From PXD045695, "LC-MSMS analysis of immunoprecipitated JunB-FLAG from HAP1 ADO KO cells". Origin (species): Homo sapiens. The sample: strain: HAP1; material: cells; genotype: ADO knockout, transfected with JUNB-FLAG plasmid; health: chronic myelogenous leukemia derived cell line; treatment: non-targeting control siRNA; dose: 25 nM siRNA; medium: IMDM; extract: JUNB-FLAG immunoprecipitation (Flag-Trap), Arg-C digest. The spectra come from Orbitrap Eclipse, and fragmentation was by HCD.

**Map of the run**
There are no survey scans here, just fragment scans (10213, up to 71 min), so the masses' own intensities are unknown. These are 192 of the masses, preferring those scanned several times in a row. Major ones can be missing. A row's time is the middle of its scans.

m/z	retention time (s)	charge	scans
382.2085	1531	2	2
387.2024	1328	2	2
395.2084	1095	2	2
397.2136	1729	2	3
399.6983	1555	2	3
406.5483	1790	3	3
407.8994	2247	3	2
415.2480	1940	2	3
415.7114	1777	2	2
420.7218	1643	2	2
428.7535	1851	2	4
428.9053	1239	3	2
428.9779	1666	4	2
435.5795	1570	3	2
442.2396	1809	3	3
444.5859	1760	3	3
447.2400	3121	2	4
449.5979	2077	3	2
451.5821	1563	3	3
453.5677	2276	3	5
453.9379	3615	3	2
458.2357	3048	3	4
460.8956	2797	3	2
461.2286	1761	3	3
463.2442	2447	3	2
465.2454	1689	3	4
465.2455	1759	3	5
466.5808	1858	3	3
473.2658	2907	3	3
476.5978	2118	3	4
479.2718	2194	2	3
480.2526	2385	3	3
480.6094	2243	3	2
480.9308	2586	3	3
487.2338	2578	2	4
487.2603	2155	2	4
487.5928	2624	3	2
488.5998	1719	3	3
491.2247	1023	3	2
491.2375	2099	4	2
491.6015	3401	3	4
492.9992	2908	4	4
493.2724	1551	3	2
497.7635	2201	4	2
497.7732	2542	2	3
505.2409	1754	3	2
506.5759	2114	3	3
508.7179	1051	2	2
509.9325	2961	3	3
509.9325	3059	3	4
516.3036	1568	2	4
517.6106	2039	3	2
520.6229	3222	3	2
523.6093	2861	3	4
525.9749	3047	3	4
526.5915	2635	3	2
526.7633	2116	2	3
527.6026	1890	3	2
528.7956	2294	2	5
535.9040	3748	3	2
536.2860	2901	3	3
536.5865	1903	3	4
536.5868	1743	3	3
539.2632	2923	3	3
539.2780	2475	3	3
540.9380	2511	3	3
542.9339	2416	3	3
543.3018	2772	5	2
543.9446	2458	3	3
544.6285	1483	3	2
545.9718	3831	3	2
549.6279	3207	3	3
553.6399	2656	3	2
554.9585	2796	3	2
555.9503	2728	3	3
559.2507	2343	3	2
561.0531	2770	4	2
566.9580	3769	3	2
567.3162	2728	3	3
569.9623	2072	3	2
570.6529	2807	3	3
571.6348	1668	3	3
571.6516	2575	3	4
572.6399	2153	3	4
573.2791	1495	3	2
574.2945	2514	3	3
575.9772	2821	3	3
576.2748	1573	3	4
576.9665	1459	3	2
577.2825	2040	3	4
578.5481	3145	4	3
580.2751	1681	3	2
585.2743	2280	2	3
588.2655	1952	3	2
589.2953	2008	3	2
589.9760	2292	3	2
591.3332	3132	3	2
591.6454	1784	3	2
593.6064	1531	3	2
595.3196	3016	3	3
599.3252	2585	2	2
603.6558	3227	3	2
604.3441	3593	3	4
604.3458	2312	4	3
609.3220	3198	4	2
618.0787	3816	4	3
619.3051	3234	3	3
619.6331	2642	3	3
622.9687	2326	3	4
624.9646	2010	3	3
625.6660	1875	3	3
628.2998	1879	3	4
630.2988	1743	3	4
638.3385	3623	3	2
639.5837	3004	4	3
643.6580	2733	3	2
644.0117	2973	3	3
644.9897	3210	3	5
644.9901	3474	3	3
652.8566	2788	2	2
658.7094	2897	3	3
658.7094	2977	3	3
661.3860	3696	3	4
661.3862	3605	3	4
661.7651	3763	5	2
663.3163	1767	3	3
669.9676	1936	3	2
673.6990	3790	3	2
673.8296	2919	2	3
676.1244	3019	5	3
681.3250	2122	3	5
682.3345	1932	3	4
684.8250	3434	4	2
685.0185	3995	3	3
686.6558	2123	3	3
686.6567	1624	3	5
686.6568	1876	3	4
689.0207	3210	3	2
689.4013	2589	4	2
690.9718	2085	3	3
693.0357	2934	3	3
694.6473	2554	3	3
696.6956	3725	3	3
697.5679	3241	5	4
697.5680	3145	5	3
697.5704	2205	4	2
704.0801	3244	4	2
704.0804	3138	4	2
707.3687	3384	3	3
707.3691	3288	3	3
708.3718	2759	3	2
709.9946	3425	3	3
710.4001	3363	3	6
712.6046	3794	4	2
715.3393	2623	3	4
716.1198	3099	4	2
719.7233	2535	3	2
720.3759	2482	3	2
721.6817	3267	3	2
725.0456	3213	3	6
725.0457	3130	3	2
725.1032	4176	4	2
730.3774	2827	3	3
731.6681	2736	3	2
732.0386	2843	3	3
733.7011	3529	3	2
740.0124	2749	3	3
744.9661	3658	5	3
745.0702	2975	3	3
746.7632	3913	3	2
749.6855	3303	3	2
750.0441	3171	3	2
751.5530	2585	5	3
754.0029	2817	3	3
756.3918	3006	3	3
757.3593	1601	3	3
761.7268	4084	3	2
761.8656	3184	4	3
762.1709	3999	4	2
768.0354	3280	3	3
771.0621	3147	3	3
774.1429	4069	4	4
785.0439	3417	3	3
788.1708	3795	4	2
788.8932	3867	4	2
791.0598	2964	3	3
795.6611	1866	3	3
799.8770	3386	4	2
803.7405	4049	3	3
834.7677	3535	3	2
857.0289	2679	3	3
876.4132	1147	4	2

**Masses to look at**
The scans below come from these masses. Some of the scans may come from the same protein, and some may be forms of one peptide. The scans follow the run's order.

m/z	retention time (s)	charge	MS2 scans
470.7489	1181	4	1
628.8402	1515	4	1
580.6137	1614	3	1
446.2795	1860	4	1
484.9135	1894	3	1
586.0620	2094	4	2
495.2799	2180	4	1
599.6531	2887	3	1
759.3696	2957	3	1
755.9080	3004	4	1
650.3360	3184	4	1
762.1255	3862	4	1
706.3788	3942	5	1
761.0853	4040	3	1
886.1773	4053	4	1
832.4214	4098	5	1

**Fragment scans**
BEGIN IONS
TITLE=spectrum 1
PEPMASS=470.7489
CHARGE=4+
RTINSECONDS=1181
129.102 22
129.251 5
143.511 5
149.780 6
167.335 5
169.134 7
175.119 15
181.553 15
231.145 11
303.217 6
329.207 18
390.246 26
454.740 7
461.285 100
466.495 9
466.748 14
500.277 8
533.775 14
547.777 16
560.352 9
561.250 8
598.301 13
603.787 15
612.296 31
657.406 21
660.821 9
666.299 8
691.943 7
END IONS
Proposed peptide: KEESSYKEIEPVASKR, probability 99%
Peak labels: 175.119 y1, 303.217 y2, 390.246 y3, 461.285 y4, 231.145 y4^2, 560.352 y5, 657.406 y6, 329.207 y6^2, 561.250 b5, 547.777 b9^2, 612.296 b10^2, 660.821 b11^2, 603.787 b10-NH3^2, 466.495 precursor-NH3^4, 466.748 precursor-NH3^4 13C

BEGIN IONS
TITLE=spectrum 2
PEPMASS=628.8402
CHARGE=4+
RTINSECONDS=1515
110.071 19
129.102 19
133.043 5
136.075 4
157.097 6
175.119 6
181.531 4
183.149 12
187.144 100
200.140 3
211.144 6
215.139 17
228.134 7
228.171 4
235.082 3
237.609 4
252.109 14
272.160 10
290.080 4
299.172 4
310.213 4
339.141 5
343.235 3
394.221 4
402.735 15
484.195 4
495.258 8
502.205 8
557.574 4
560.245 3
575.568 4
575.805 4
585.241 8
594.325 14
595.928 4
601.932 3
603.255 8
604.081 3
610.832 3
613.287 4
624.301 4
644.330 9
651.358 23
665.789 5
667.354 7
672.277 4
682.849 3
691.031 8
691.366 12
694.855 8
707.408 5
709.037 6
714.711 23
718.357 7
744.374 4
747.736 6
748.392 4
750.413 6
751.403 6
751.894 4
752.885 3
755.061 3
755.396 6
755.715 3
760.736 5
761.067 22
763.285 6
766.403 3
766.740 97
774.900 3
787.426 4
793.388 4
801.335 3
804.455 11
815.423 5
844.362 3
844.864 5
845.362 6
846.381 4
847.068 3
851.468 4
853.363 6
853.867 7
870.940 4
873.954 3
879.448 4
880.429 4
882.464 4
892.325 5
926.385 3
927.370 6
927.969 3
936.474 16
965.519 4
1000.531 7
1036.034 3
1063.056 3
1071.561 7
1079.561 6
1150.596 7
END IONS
Proposed peptide: TIGVAAKNQQITHANNTVSNFKR, probability 99%
Peak labels: 175.119 y1, 651.358 y5, 851.468 y7, 965.519 y8, 1079.561 y9, 1150.596 y10, 575.805 y10^2, 644.330 y11^2, 694.855 y12^2, 751.403 y13^2, 815.423 y14^2, 879.448 y15^2, 936.474 y16^2, 1000.531 y17^2, 667.354 y17^3, 1036.034 y18^2, 691.031 y18^3, 1071.561 y19^2, 714.711 y19^3, 747.736 y20^3, 766.740 y21^3, 215.139 b2, 272.160 b3, 870.940 y15-NH3^2, 927.969 y16-NH3^2, 1063.056 y19-NH3^2, 187.144 a2, 129.102 internal-GV-CO, 157.097 internal-GV, 200.140 internal-AK, 228.134 internal-GVA, 299.172 internal-GVAA, 110.071 immonium H, 691.366 y18^3 13C

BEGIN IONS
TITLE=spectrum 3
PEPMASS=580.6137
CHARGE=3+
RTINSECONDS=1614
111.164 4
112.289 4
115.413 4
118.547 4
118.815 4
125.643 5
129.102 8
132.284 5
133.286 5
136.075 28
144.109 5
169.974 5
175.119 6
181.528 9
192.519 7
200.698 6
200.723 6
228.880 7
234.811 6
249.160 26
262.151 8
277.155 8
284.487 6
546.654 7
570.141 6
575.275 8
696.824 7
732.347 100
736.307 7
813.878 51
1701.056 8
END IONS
Proposed peptide: LYAQRPAGFGC[+57.0215]QESR, probability 90%
Peak labels: 175.119 y1, 262.151 y2, 736.307 y6, 696.824 y12^2, 732.347 y13^2, 813.878 y14^2, 277.155 b2, 249.160 a2, 136.075 immonium Y

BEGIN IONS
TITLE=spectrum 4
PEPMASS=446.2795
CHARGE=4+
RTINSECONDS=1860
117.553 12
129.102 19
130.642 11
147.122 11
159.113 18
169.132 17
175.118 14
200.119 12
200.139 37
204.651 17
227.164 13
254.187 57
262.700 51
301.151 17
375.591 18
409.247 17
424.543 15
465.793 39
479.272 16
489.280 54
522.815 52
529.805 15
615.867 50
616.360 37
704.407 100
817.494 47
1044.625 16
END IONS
Proposed peptide: KKVPVSVNLLSKNLSR, probability 99%
Peak labels: 175.118 y1, 489.280 y4, 704.407 y6, 817.494 y7, 409.247 y7^2, 465.793 y8^2, 1044.625 y9, 522.815 y9^2, 615.867 y11^2, 129.102 b2^2, 227.164 b4^2, 301.151 internal-SVN

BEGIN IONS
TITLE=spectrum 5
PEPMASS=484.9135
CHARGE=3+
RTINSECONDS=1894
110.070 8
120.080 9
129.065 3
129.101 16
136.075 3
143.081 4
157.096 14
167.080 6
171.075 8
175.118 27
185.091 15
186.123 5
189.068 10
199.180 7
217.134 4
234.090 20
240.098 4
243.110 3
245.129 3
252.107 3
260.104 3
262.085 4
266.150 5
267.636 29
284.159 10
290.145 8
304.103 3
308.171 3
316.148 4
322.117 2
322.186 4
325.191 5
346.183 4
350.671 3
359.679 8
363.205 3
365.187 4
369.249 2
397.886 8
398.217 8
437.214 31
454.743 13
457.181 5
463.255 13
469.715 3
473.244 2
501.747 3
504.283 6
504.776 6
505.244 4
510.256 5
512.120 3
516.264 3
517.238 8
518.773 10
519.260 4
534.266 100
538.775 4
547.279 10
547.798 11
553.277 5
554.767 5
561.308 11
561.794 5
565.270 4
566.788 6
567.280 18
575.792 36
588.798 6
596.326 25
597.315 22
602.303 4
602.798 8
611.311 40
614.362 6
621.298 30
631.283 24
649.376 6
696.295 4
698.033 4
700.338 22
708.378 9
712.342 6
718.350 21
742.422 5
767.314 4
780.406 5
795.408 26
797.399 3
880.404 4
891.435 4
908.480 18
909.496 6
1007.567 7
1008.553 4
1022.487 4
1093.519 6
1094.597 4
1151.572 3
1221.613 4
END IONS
Proposed peptide: C[+57.0215]TPSVISFGSKNR, probability 99%
Peak labels: 175.118 y1, 504.283 y4, 561.308 y5, 708.378 y6, 795.408 y7, 908.480 y8, 454.743 y8^2, 1007.567 y9, 1094.597 y10, 547.798 y10^2, 596.326 y11^2, 397.886 y11^3, 262.085 b2, 346.183 y6-NH3^2, 234.090 a2, 266.150 internal-PSV-H2O, 284.159 internal-PSV, 120.080 immonium F, 398.217 y11^3 13C

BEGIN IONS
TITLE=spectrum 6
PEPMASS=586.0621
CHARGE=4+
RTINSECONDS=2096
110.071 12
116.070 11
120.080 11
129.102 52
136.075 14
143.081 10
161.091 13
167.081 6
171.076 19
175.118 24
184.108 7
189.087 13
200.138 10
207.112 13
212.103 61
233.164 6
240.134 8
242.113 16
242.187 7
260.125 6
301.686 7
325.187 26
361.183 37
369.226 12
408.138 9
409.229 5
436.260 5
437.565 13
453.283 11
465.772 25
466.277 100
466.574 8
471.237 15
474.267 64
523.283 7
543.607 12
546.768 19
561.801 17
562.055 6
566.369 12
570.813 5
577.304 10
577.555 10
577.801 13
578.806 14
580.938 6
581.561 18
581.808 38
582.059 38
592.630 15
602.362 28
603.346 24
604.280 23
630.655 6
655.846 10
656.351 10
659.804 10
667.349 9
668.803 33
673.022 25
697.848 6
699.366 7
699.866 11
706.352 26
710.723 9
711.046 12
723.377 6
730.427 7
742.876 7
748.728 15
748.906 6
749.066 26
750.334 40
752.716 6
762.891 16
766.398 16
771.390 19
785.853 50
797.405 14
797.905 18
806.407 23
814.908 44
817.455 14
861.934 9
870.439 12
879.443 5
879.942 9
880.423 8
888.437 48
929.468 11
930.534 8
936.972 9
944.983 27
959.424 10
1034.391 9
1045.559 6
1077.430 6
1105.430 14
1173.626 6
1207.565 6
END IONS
Proposed peptide: PNIKIFSGSSHQDLSQKIADR, probability 99%
Peak labels: 175.118 y1, 361.183 y3, 474.267 y4, 602.362 y5, 301.686 y5^2, 730.427 y6, 817.455 y7, 409.229 y7^2, 930.534 y8, 465.772 y8^2, 1045.559 y9, 523.283 y9^2, 1173.626 y10, 655.846 y11^2, 437.565 y11^3, 699.366 y12^2, 466.574 y12^3, 742.876 y13^2, 771.390 y14^2, 814.908 y15^2, 543.607 y15^3, 888.437 y16^2, 592.630 y16^3, 944.983 y17^2, 673.022 y18^3, 710.723 y19^3, 748.728 y20^3, 561.801 y20^4, 212.103 b2, 325.187 b3, 453.283 b4, 566.369 b5, 706.352 b13^2, 471.237 b13^3, 762.891 b14^2, 806.407 b15^2, 870.439 b16^2, 578.806 y10-NH3^2, 879.443 y16-H2O^2, 436.260 b4-NH3, 697.848 b13-NH3^2, 797.405 b15-H2O^2, 797.905 b15-NH3^2, 861.934 b16-NH3^2, 184.108 a2, 581.561 precursor-H2O^4, 581.808 precursor-NH3^4, 242.187 internal-IK, 110.071 immonium H, 120.080 immonium F, 562.055 y20^4 13C, 582.059 precursor-NH3^4 13C, 656.351 y11^2 13C, 699.866 y12^2 13C, 749.066 y20^3 13C, 879.942 y16-H2O^2 13C
Looks chimeric with: STAYEDYYYHPPPR (3+, m/z 586.93): 189.087 b2, 260.125 b3, 369.226 y3, 466.277 y4, 766.398 y6, 929.468 y7

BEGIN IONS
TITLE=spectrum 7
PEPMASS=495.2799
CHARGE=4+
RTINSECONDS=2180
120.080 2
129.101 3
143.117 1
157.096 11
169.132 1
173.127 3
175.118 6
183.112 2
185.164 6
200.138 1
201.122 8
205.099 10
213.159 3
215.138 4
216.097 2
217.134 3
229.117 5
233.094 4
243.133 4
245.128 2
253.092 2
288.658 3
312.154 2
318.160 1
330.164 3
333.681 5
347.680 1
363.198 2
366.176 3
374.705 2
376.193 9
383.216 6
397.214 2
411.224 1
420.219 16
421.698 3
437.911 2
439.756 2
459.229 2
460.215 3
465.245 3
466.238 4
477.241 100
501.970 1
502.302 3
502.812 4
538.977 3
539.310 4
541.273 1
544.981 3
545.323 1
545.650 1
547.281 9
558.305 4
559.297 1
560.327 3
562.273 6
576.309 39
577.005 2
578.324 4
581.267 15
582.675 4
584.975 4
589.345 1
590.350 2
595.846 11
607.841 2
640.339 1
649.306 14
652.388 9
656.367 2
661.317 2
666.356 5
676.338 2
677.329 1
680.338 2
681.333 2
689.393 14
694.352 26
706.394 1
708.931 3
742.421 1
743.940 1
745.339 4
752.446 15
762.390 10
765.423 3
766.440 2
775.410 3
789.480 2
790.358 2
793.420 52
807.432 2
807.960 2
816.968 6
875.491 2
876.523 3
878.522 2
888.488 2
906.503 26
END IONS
Proposed peptide: TMLESLIADKSGSKKTLR, probability 90%
Peak labels: 175.118 y1, 876.523 y8, 502.812 y9^2, 560.327 y10^2, 595.846 y11^2, 652.388 y12^2, 708.931 y13^2, 752.446 y14^2, 501.970 y14^3, 816.968 y15^2, 544.981 y15^3, 582.675 y16^3, 233.094 b2, 743.940 y14-NH3^2, 807.960 y15-H2O^2, 205.099 a2
Looks chimeric with: EVISWGSGR (2+, m/z 495.75): 229.117 b2, 376.193 y4, 562.273 y5, 649.306 y6, 762.390 y7

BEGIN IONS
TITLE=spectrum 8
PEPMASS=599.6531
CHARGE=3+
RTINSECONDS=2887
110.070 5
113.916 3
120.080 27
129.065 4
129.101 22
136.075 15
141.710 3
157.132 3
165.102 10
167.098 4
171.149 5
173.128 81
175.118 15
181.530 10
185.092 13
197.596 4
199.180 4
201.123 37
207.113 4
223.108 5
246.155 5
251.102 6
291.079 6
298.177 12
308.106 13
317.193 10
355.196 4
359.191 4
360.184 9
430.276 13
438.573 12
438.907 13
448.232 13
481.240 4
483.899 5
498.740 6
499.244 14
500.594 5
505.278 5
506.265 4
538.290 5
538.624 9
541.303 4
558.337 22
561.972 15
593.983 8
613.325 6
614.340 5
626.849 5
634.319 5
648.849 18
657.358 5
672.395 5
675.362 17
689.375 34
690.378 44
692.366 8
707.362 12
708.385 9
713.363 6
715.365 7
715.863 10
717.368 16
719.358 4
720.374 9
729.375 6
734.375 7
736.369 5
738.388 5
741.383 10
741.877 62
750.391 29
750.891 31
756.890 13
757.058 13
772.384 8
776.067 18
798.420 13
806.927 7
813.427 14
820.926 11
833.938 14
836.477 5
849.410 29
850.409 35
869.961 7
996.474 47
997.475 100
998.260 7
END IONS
Proposed peptide: [+42.0106]-AALGEPVRLERDIC[+57.0215]R, probability 99%
Peak labels: 175.118 y1, 448.232 y3, 719.358 y5, 360.184 y5^2, 481.240 y7^2, 657.358 y10^2, 750.391 y12^2, 500.594 y12^3, 806.927 y13^2, 538.290 y13^3, 561.972 y14^3, 185.092 b2, 298.177 b3, 355.196 b4, 836.477 b8, 675.362 b12^2, 648.849 y10-NH3^2, 713.363 y11-NH3^2, 741.383 y12-H2O^2, 741.877 y12-NH3^2, 798.420 y13-NH3^2, 833.938 y14-NH3^2, 593.983 precursor-NH3^3, 538.624 y13^3 13C, 750.891 y12^2 13C
Looks chimeric with: TVFC[+57.0215]MQLAAR (2+, m/z 598.80): 201.123 b2, 246.155 y2, 317.193 y3, 430.276 y4, 558.337 y5, 689.375 y6, 849.410 y7, 996.474 y8

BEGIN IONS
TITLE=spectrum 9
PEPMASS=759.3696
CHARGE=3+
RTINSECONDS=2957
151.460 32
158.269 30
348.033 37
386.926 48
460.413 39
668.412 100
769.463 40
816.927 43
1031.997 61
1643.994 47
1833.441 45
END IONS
Proposed peptide: VNEWDSRTEDFQTPSPVLR, probability 60%; alternatively something else, probability 40%
Peak labels: 668.412 y6, 769.463 y7, 816.927 y14^2, 1031.997 y17^2

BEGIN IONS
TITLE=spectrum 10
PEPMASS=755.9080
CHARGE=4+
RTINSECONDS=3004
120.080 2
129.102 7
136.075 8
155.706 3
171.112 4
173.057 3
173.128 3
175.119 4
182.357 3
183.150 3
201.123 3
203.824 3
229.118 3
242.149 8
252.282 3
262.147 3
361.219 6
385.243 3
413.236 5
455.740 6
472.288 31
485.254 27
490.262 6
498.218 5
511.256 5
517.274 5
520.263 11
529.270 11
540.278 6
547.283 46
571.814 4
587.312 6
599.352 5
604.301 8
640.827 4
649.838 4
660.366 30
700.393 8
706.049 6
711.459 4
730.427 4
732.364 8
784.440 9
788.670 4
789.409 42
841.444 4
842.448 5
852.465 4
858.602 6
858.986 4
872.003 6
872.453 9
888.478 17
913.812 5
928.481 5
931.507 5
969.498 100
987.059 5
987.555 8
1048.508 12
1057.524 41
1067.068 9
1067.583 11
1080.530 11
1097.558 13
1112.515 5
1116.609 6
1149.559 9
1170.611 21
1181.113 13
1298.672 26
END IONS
Proposed peptide: LGLELGKVVTKKFSNQETC[+57.0215]VEIGESVR, probability 90%
Peak labels: 175.119 y1, 361.219 y3, 490.262 y4, 547.283 y5, 660.366 y6, 789.409 y7, 888.478 y8, 1048.508 y9, 1149.559 y10, 171.112 b2, 413.236 b4, 872.003 b16^2, 987.059 b18^2, 1067.068 b19^2, 1116.609 b20^2, 1181.113 b21^2, 529.270 y5-H2O, 385.243 a4, 120.080 immonium F, 987.555 b18^2 13C
Looks chimeric with: VRLTEGQGSEIQPGDLDPLSR (3+, m/z 756.39): 472.288 y4, 587.312 y5, 599.352 b5, 700.393 y6, 928.481 b9, 969.498 y9, 1057.524 b10, 1097.558 y10, 1170.611 b11, 1298.672 b12

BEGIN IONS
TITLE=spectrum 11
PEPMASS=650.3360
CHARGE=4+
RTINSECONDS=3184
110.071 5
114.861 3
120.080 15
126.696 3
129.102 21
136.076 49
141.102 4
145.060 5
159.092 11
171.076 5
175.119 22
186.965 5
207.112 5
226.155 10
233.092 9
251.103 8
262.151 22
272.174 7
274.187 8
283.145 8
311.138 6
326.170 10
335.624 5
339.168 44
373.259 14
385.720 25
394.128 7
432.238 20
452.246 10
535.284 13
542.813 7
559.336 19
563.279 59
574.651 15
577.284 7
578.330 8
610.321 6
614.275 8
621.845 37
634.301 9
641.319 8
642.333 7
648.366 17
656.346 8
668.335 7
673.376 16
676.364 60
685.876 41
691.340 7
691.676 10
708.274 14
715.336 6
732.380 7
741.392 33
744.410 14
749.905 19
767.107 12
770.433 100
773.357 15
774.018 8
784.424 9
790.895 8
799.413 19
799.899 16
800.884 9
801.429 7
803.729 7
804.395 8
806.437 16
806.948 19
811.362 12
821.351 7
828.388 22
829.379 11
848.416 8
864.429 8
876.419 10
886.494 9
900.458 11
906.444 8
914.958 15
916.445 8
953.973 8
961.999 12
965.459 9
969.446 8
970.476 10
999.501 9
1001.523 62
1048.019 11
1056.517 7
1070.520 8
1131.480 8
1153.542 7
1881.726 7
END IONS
Proposed peptide: RFQMIPLDPKGTSQNDPNWVVR, probability 99%
Peak labels: 175.119 y1, 274.187 y2, 373.259 y3, 559.336 y4, 673.376 y5, 770.433 y6, 385.720 y6^2, 999.501 y8, 799.413 y14^2, 961.999 y17^2, 432.238 b3, 563.279 b4, 676.364 b5, 886.494 b7, 1001.523 b8, 914.958 b16^2, 656.346 y5-NH3, 790.895 y14-NH3^2, 848.416 y15-NH3^2, 906.444 b16-NH3^2, 535.284 a4, 648.366 a5, 326.170 internal-PLD, 120.080 immonium F, 159.092 immonium W

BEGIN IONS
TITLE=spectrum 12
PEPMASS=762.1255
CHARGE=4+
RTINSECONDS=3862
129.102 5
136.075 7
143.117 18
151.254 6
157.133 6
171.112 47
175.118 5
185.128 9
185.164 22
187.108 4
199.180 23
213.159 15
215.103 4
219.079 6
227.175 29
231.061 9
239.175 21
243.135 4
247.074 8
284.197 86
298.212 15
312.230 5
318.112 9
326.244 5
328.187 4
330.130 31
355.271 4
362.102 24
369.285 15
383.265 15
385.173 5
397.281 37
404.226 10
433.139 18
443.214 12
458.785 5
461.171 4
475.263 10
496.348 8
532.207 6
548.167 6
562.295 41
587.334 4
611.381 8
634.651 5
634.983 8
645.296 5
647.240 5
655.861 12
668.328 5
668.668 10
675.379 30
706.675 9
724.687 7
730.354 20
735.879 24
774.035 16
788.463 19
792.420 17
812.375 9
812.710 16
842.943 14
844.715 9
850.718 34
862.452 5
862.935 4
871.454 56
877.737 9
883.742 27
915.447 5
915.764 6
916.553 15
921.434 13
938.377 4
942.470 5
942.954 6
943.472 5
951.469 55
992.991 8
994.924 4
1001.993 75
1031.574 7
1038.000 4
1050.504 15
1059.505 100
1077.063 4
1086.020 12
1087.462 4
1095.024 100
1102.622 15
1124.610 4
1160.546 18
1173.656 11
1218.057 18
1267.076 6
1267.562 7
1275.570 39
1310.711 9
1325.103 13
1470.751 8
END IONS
Proposed peptide: VAILVDDMADTC[+57.0215]GTIC[+57.0215]HAADKLLSAGATR, probability 99%
Peak labels: 175.118 y1, 404.226 y4, 475.263 y5, 562.295 y6, 675.379 y7, 788.463 y8, 916.553 y9, 458.785 y9^2, 1031.574 y10, 1102.622 y11, 1173.656 y12, 587.334 y12^2, 1310.711 y13, 655.861 y13^2, 1470.751 y14, 735.879 y14^2, 792.420 y15^2, 842.943 y16^2, 871.454 y17^2, 951.469 y18^2, 634.651 y18^3, 1001.993 y19^2, 668.328 y19^3, 1059.505 y20^2, 706.675 y20^3, 1095.024 y21^2, 730.354 y21^3, 1160.546 y22^2, 774.035 y22^3, 1218.057 y23^2, 812.375 y23^3, 1275.570 y24^2, 850.718 y24^3, 1325.103 y25^2, 883.742 y25^3, 921.434 y26^3, 171.112 b2, 284.197 b3, 397.281 b4, 496.348 b5, 611.381 b6, 862.452 y17-H2O^2, 862.935 y17-NH3^2, 942.470 y18-H2O^2, 942.954 y18-NH3^2, 992.991 y19-H2O^2, 1050.504 y20-H2O^2, 1086.020 y21-H2O^2, 143.117 a2, 369.285 a4, 157.133 internal-AI-CO, 185.128 internal-AI, 185.164 internal-LV-CO, 187.108 internal-VD-CO, 199.180 internal-IL-CO, 213.159 internal-LV, 215.103 internal-VD, 219.079 internal-DM-CO, 227.175 internal-IL, 231.061 internal-DD, 247.074 internal-DM, 298.212 internal-AIL, 318.112 internal-DMA, 326.244 internal-ILV, 328.187 internal-LVD, 330.130 internal-VDD, 355.271 internal-KLL, 362.102 internal-DDM, 433.139 internal-DDMA, 443.214 internal-LVDD, 461.171 internal-VDDM, 634.983 y18^3 13C, 668.668 y19^3 13C, 812.710 y23^3 13C

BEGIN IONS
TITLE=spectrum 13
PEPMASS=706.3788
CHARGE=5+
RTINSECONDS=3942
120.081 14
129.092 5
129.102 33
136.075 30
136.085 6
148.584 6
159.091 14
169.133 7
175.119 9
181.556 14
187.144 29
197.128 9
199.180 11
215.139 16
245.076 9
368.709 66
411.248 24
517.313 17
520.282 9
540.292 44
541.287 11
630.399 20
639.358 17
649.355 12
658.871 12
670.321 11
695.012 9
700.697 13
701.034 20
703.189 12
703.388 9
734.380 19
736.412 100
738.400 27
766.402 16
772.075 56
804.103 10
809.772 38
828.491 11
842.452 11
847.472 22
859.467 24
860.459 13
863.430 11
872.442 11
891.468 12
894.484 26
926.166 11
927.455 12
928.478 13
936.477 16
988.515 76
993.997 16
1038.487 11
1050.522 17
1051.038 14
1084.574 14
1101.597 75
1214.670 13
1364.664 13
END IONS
Proposed peptide: KFQILNDEIITILDKYLKSGDGEGTPVEHVR, probability 99%
Peak labels: 175.119 y1, 411.248 y3, 540.292 y4, 639.358 y5, 736.412 y6, 368.709 y6^2, 894.484 y8, 670.321 y13^2, 872.442 y16^2, 936.477 y17^2, 993.997 y18^2, 700.697 y19^3, 738.400 y20^3, 772.075 y21^3, 809.772 y22^3, 847.472 y23^3, 517.313 b4, 630.399 b5, 859.467 b7, 988.515 b8, 1101.597 b9, 1214.670 b10, 863.430 y16-H2O^2, 842.452 b7-NH3, 1084.574 b9-NH3, 649.355 b11-H2O^2, 169.133 internal-PV-CO, 187.144 internal-IT-CO, 197.128 internal-PV, 215.139 internal-IT, 245.076 internal-DE, 520.282 internal-LDKY, 120.081 immonium F, 136.075 immonium Y, 701.034 y19^3 13C

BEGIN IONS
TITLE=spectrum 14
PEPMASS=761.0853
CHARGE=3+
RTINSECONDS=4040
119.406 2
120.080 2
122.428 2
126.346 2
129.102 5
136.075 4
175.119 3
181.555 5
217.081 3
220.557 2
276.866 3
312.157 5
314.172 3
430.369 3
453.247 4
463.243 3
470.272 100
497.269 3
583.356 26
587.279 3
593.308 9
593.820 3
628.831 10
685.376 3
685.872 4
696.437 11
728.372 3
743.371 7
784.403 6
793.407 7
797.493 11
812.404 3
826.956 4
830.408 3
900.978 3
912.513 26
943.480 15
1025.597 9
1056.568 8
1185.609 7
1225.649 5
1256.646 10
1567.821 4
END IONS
Proposed peptide: no reliable match

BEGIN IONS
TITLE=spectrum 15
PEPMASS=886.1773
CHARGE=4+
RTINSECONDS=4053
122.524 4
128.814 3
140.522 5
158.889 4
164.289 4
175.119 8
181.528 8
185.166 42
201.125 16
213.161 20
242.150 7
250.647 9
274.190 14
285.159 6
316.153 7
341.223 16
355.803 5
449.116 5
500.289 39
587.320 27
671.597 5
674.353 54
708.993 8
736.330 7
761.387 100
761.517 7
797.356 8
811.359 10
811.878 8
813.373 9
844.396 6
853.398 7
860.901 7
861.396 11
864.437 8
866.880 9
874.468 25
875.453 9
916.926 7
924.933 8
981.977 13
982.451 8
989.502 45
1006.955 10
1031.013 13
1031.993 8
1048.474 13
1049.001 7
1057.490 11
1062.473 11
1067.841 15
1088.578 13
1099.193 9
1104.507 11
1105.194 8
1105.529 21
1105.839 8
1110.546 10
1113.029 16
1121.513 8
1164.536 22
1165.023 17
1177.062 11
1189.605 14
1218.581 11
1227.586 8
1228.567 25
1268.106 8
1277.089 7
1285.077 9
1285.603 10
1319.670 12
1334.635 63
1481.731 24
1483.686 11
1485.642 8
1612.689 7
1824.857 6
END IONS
Proposed peptide: VLQSEFC[+57.0215]NAVREVYEHVYETVDISSSPEVR, probability 90%
Peak labels: 175.119 y1, 274.190 y2, 500.289 y4, 250.647 y4^2, 587.320 y5, 674.353 y6, 761.387 y7, 874.468 y8, 989.502 y9, 1088.578 y10, 1189.605 y11, 1481.731 y13, 1067.841 y27^3, 213.161 b2, 341.223 b3, 1824.857 b15, 1031.013 b17^2, 1177.062 b19^2, 1227.586 b20^2, 1334.635 b22^2, 285.159 y5-H2O^2, 1110.546 y19-H2O^2, 1218.581 b20-H2O^2, 1268.106 b21-H2O^2, 185.166 a2, 201.125 internal-TV, 242.150 internal-LQ, 316.153 internal-TVD

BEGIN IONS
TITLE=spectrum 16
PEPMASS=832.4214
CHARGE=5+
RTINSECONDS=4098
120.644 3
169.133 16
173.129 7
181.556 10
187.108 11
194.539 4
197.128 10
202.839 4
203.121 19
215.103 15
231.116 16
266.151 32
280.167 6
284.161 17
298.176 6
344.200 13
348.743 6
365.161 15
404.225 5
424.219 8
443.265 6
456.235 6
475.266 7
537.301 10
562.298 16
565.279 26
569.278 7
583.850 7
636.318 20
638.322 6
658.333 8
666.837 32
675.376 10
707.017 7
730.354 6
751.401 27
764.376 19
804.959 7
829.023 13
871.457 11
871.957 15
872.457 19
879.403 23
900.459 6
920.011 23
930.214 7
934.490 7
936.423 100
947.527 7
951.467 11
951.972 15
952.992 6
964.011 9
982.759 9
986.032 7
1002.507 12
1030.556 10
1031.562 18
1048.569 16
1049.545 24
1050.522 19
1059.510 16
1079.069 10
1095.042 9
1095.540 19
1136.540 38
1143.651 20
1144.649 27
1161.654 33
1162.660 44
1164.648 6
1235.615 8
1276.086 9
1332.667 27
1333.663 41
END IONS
Against scan 12, this peptide measures about 1112.60 Da heavier. The peaks in common include that scan's y5, y6, y7, y17^2, y18^2, y20^2, y21^2 and y21^3.
Proposed peptide: MVLVGDVKDRVAILVDDMADTC[+57.0215]GTIC[+57.0215]HAADKLLSAGATR, probability 90%
Peak labels: 404.225 y4, 475.266 y5, 562.298 y6, 675.376 y7, 871.457 y17^2, 951.467 y18^2, 1059.510 y20^2, 1095.042 y21^2, 730.354 y21^3, 231.116 b2, 344.200 b3, 443.265 b4, 920.011 b17^2, 1050.522 y20-H2O^2, 203.121 a2, 829.023 precursor-NH3^5, 871.957 y17^2 13C, 872.457 y17^2 13C2, 951.972 y18^2 13C, 1095.540 y21^2 13C

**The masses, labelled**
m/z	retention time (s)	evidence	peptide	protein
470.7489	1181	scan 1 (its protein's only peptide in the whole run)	KEESSYKEIEPVASKR	RFC1 (rests on one peptide)
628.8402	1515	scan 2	TIGVAAKNQQITHANNTVSNFKR	HSPH1
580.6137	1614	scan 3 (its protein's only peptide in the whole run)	LYAQRPAGFGC[+57.0215]QESR	AJUBA (rests on one peptide)
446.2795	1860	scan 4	KKVPVSVNLLSKNLSR	RSL1D1
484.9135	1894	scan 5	C[+57.0215]TPSVISFGSKNR	HSPH1
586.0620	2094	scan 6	PNIKIFSGSSHQDLSQKIADR	PRPS1 (or a close relative)
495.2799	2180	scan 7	TMLESLIADKSGSKKTLR	CYFIP1 (or a close relative)
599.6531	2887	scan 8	[+42.0106]-AALGEPVRLERDIC[+57.0215]R	LIN7C
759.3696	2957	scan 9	VNEWDSRTEDFQTPSPVLR (uncertain)	CEP350, if the peptide is right
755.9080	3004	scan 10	LGLELGKVVTKKFSNQETC[+57.0215]VEIGESVR	PRPS1
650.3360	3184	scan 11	RFQMIPLDPKGTSQNDPNWVVR	THBS1
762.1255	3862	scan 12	VAILVDDMADTC[+57.0215]GTIC[+57.0215]HAADKLLSAGATR	PRPS1
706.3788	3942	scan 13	KFQILNDEIITILDKYLKSGDGEGTPVEHVR	CYFIP1
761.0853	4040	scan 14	not assigned	-
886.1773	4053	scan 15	VLQSEFC[+57.0215]NAVREVYEHVYETVDISSSPEVR	LIN7C
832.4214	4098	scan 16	MVLVGDVKDRVAILVDDMADTC[+57.0215]GTIC[+57.0215]HAADKLLSAGATR	PRPS1

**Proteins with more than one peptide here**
- Scans 2 and 5: 2 peptides of Heat shock protein 105 kDa (HSPH1, Q92598). These scans cover residues 34-69 of its 858 residues.
- Scans 6, 10, 12 and 16: 4 peptides of Ribose-phosphate pyrophosphokinase 1 (PRPS1, P60891). These scans cover residues 2-49 and 205-243 of its 318 residues. 1 of the peptides could also come from a close relative.
- Scans 7 and 13: 2 peptides of Cytoplasmic FMR1-interacting protein 1 (CYFIP1, Q7L576). These scans cover residues 564-581 and 1210-1240 of its 1253 residues. 1 of the peptides could also come from a close relative.
- Scans 8 and 15: 2 peptides of Protein lin-7 homolog C (LIN7C, Q9NUP9). These scans cover residues 2-16 and 41-70 of its 197 residues.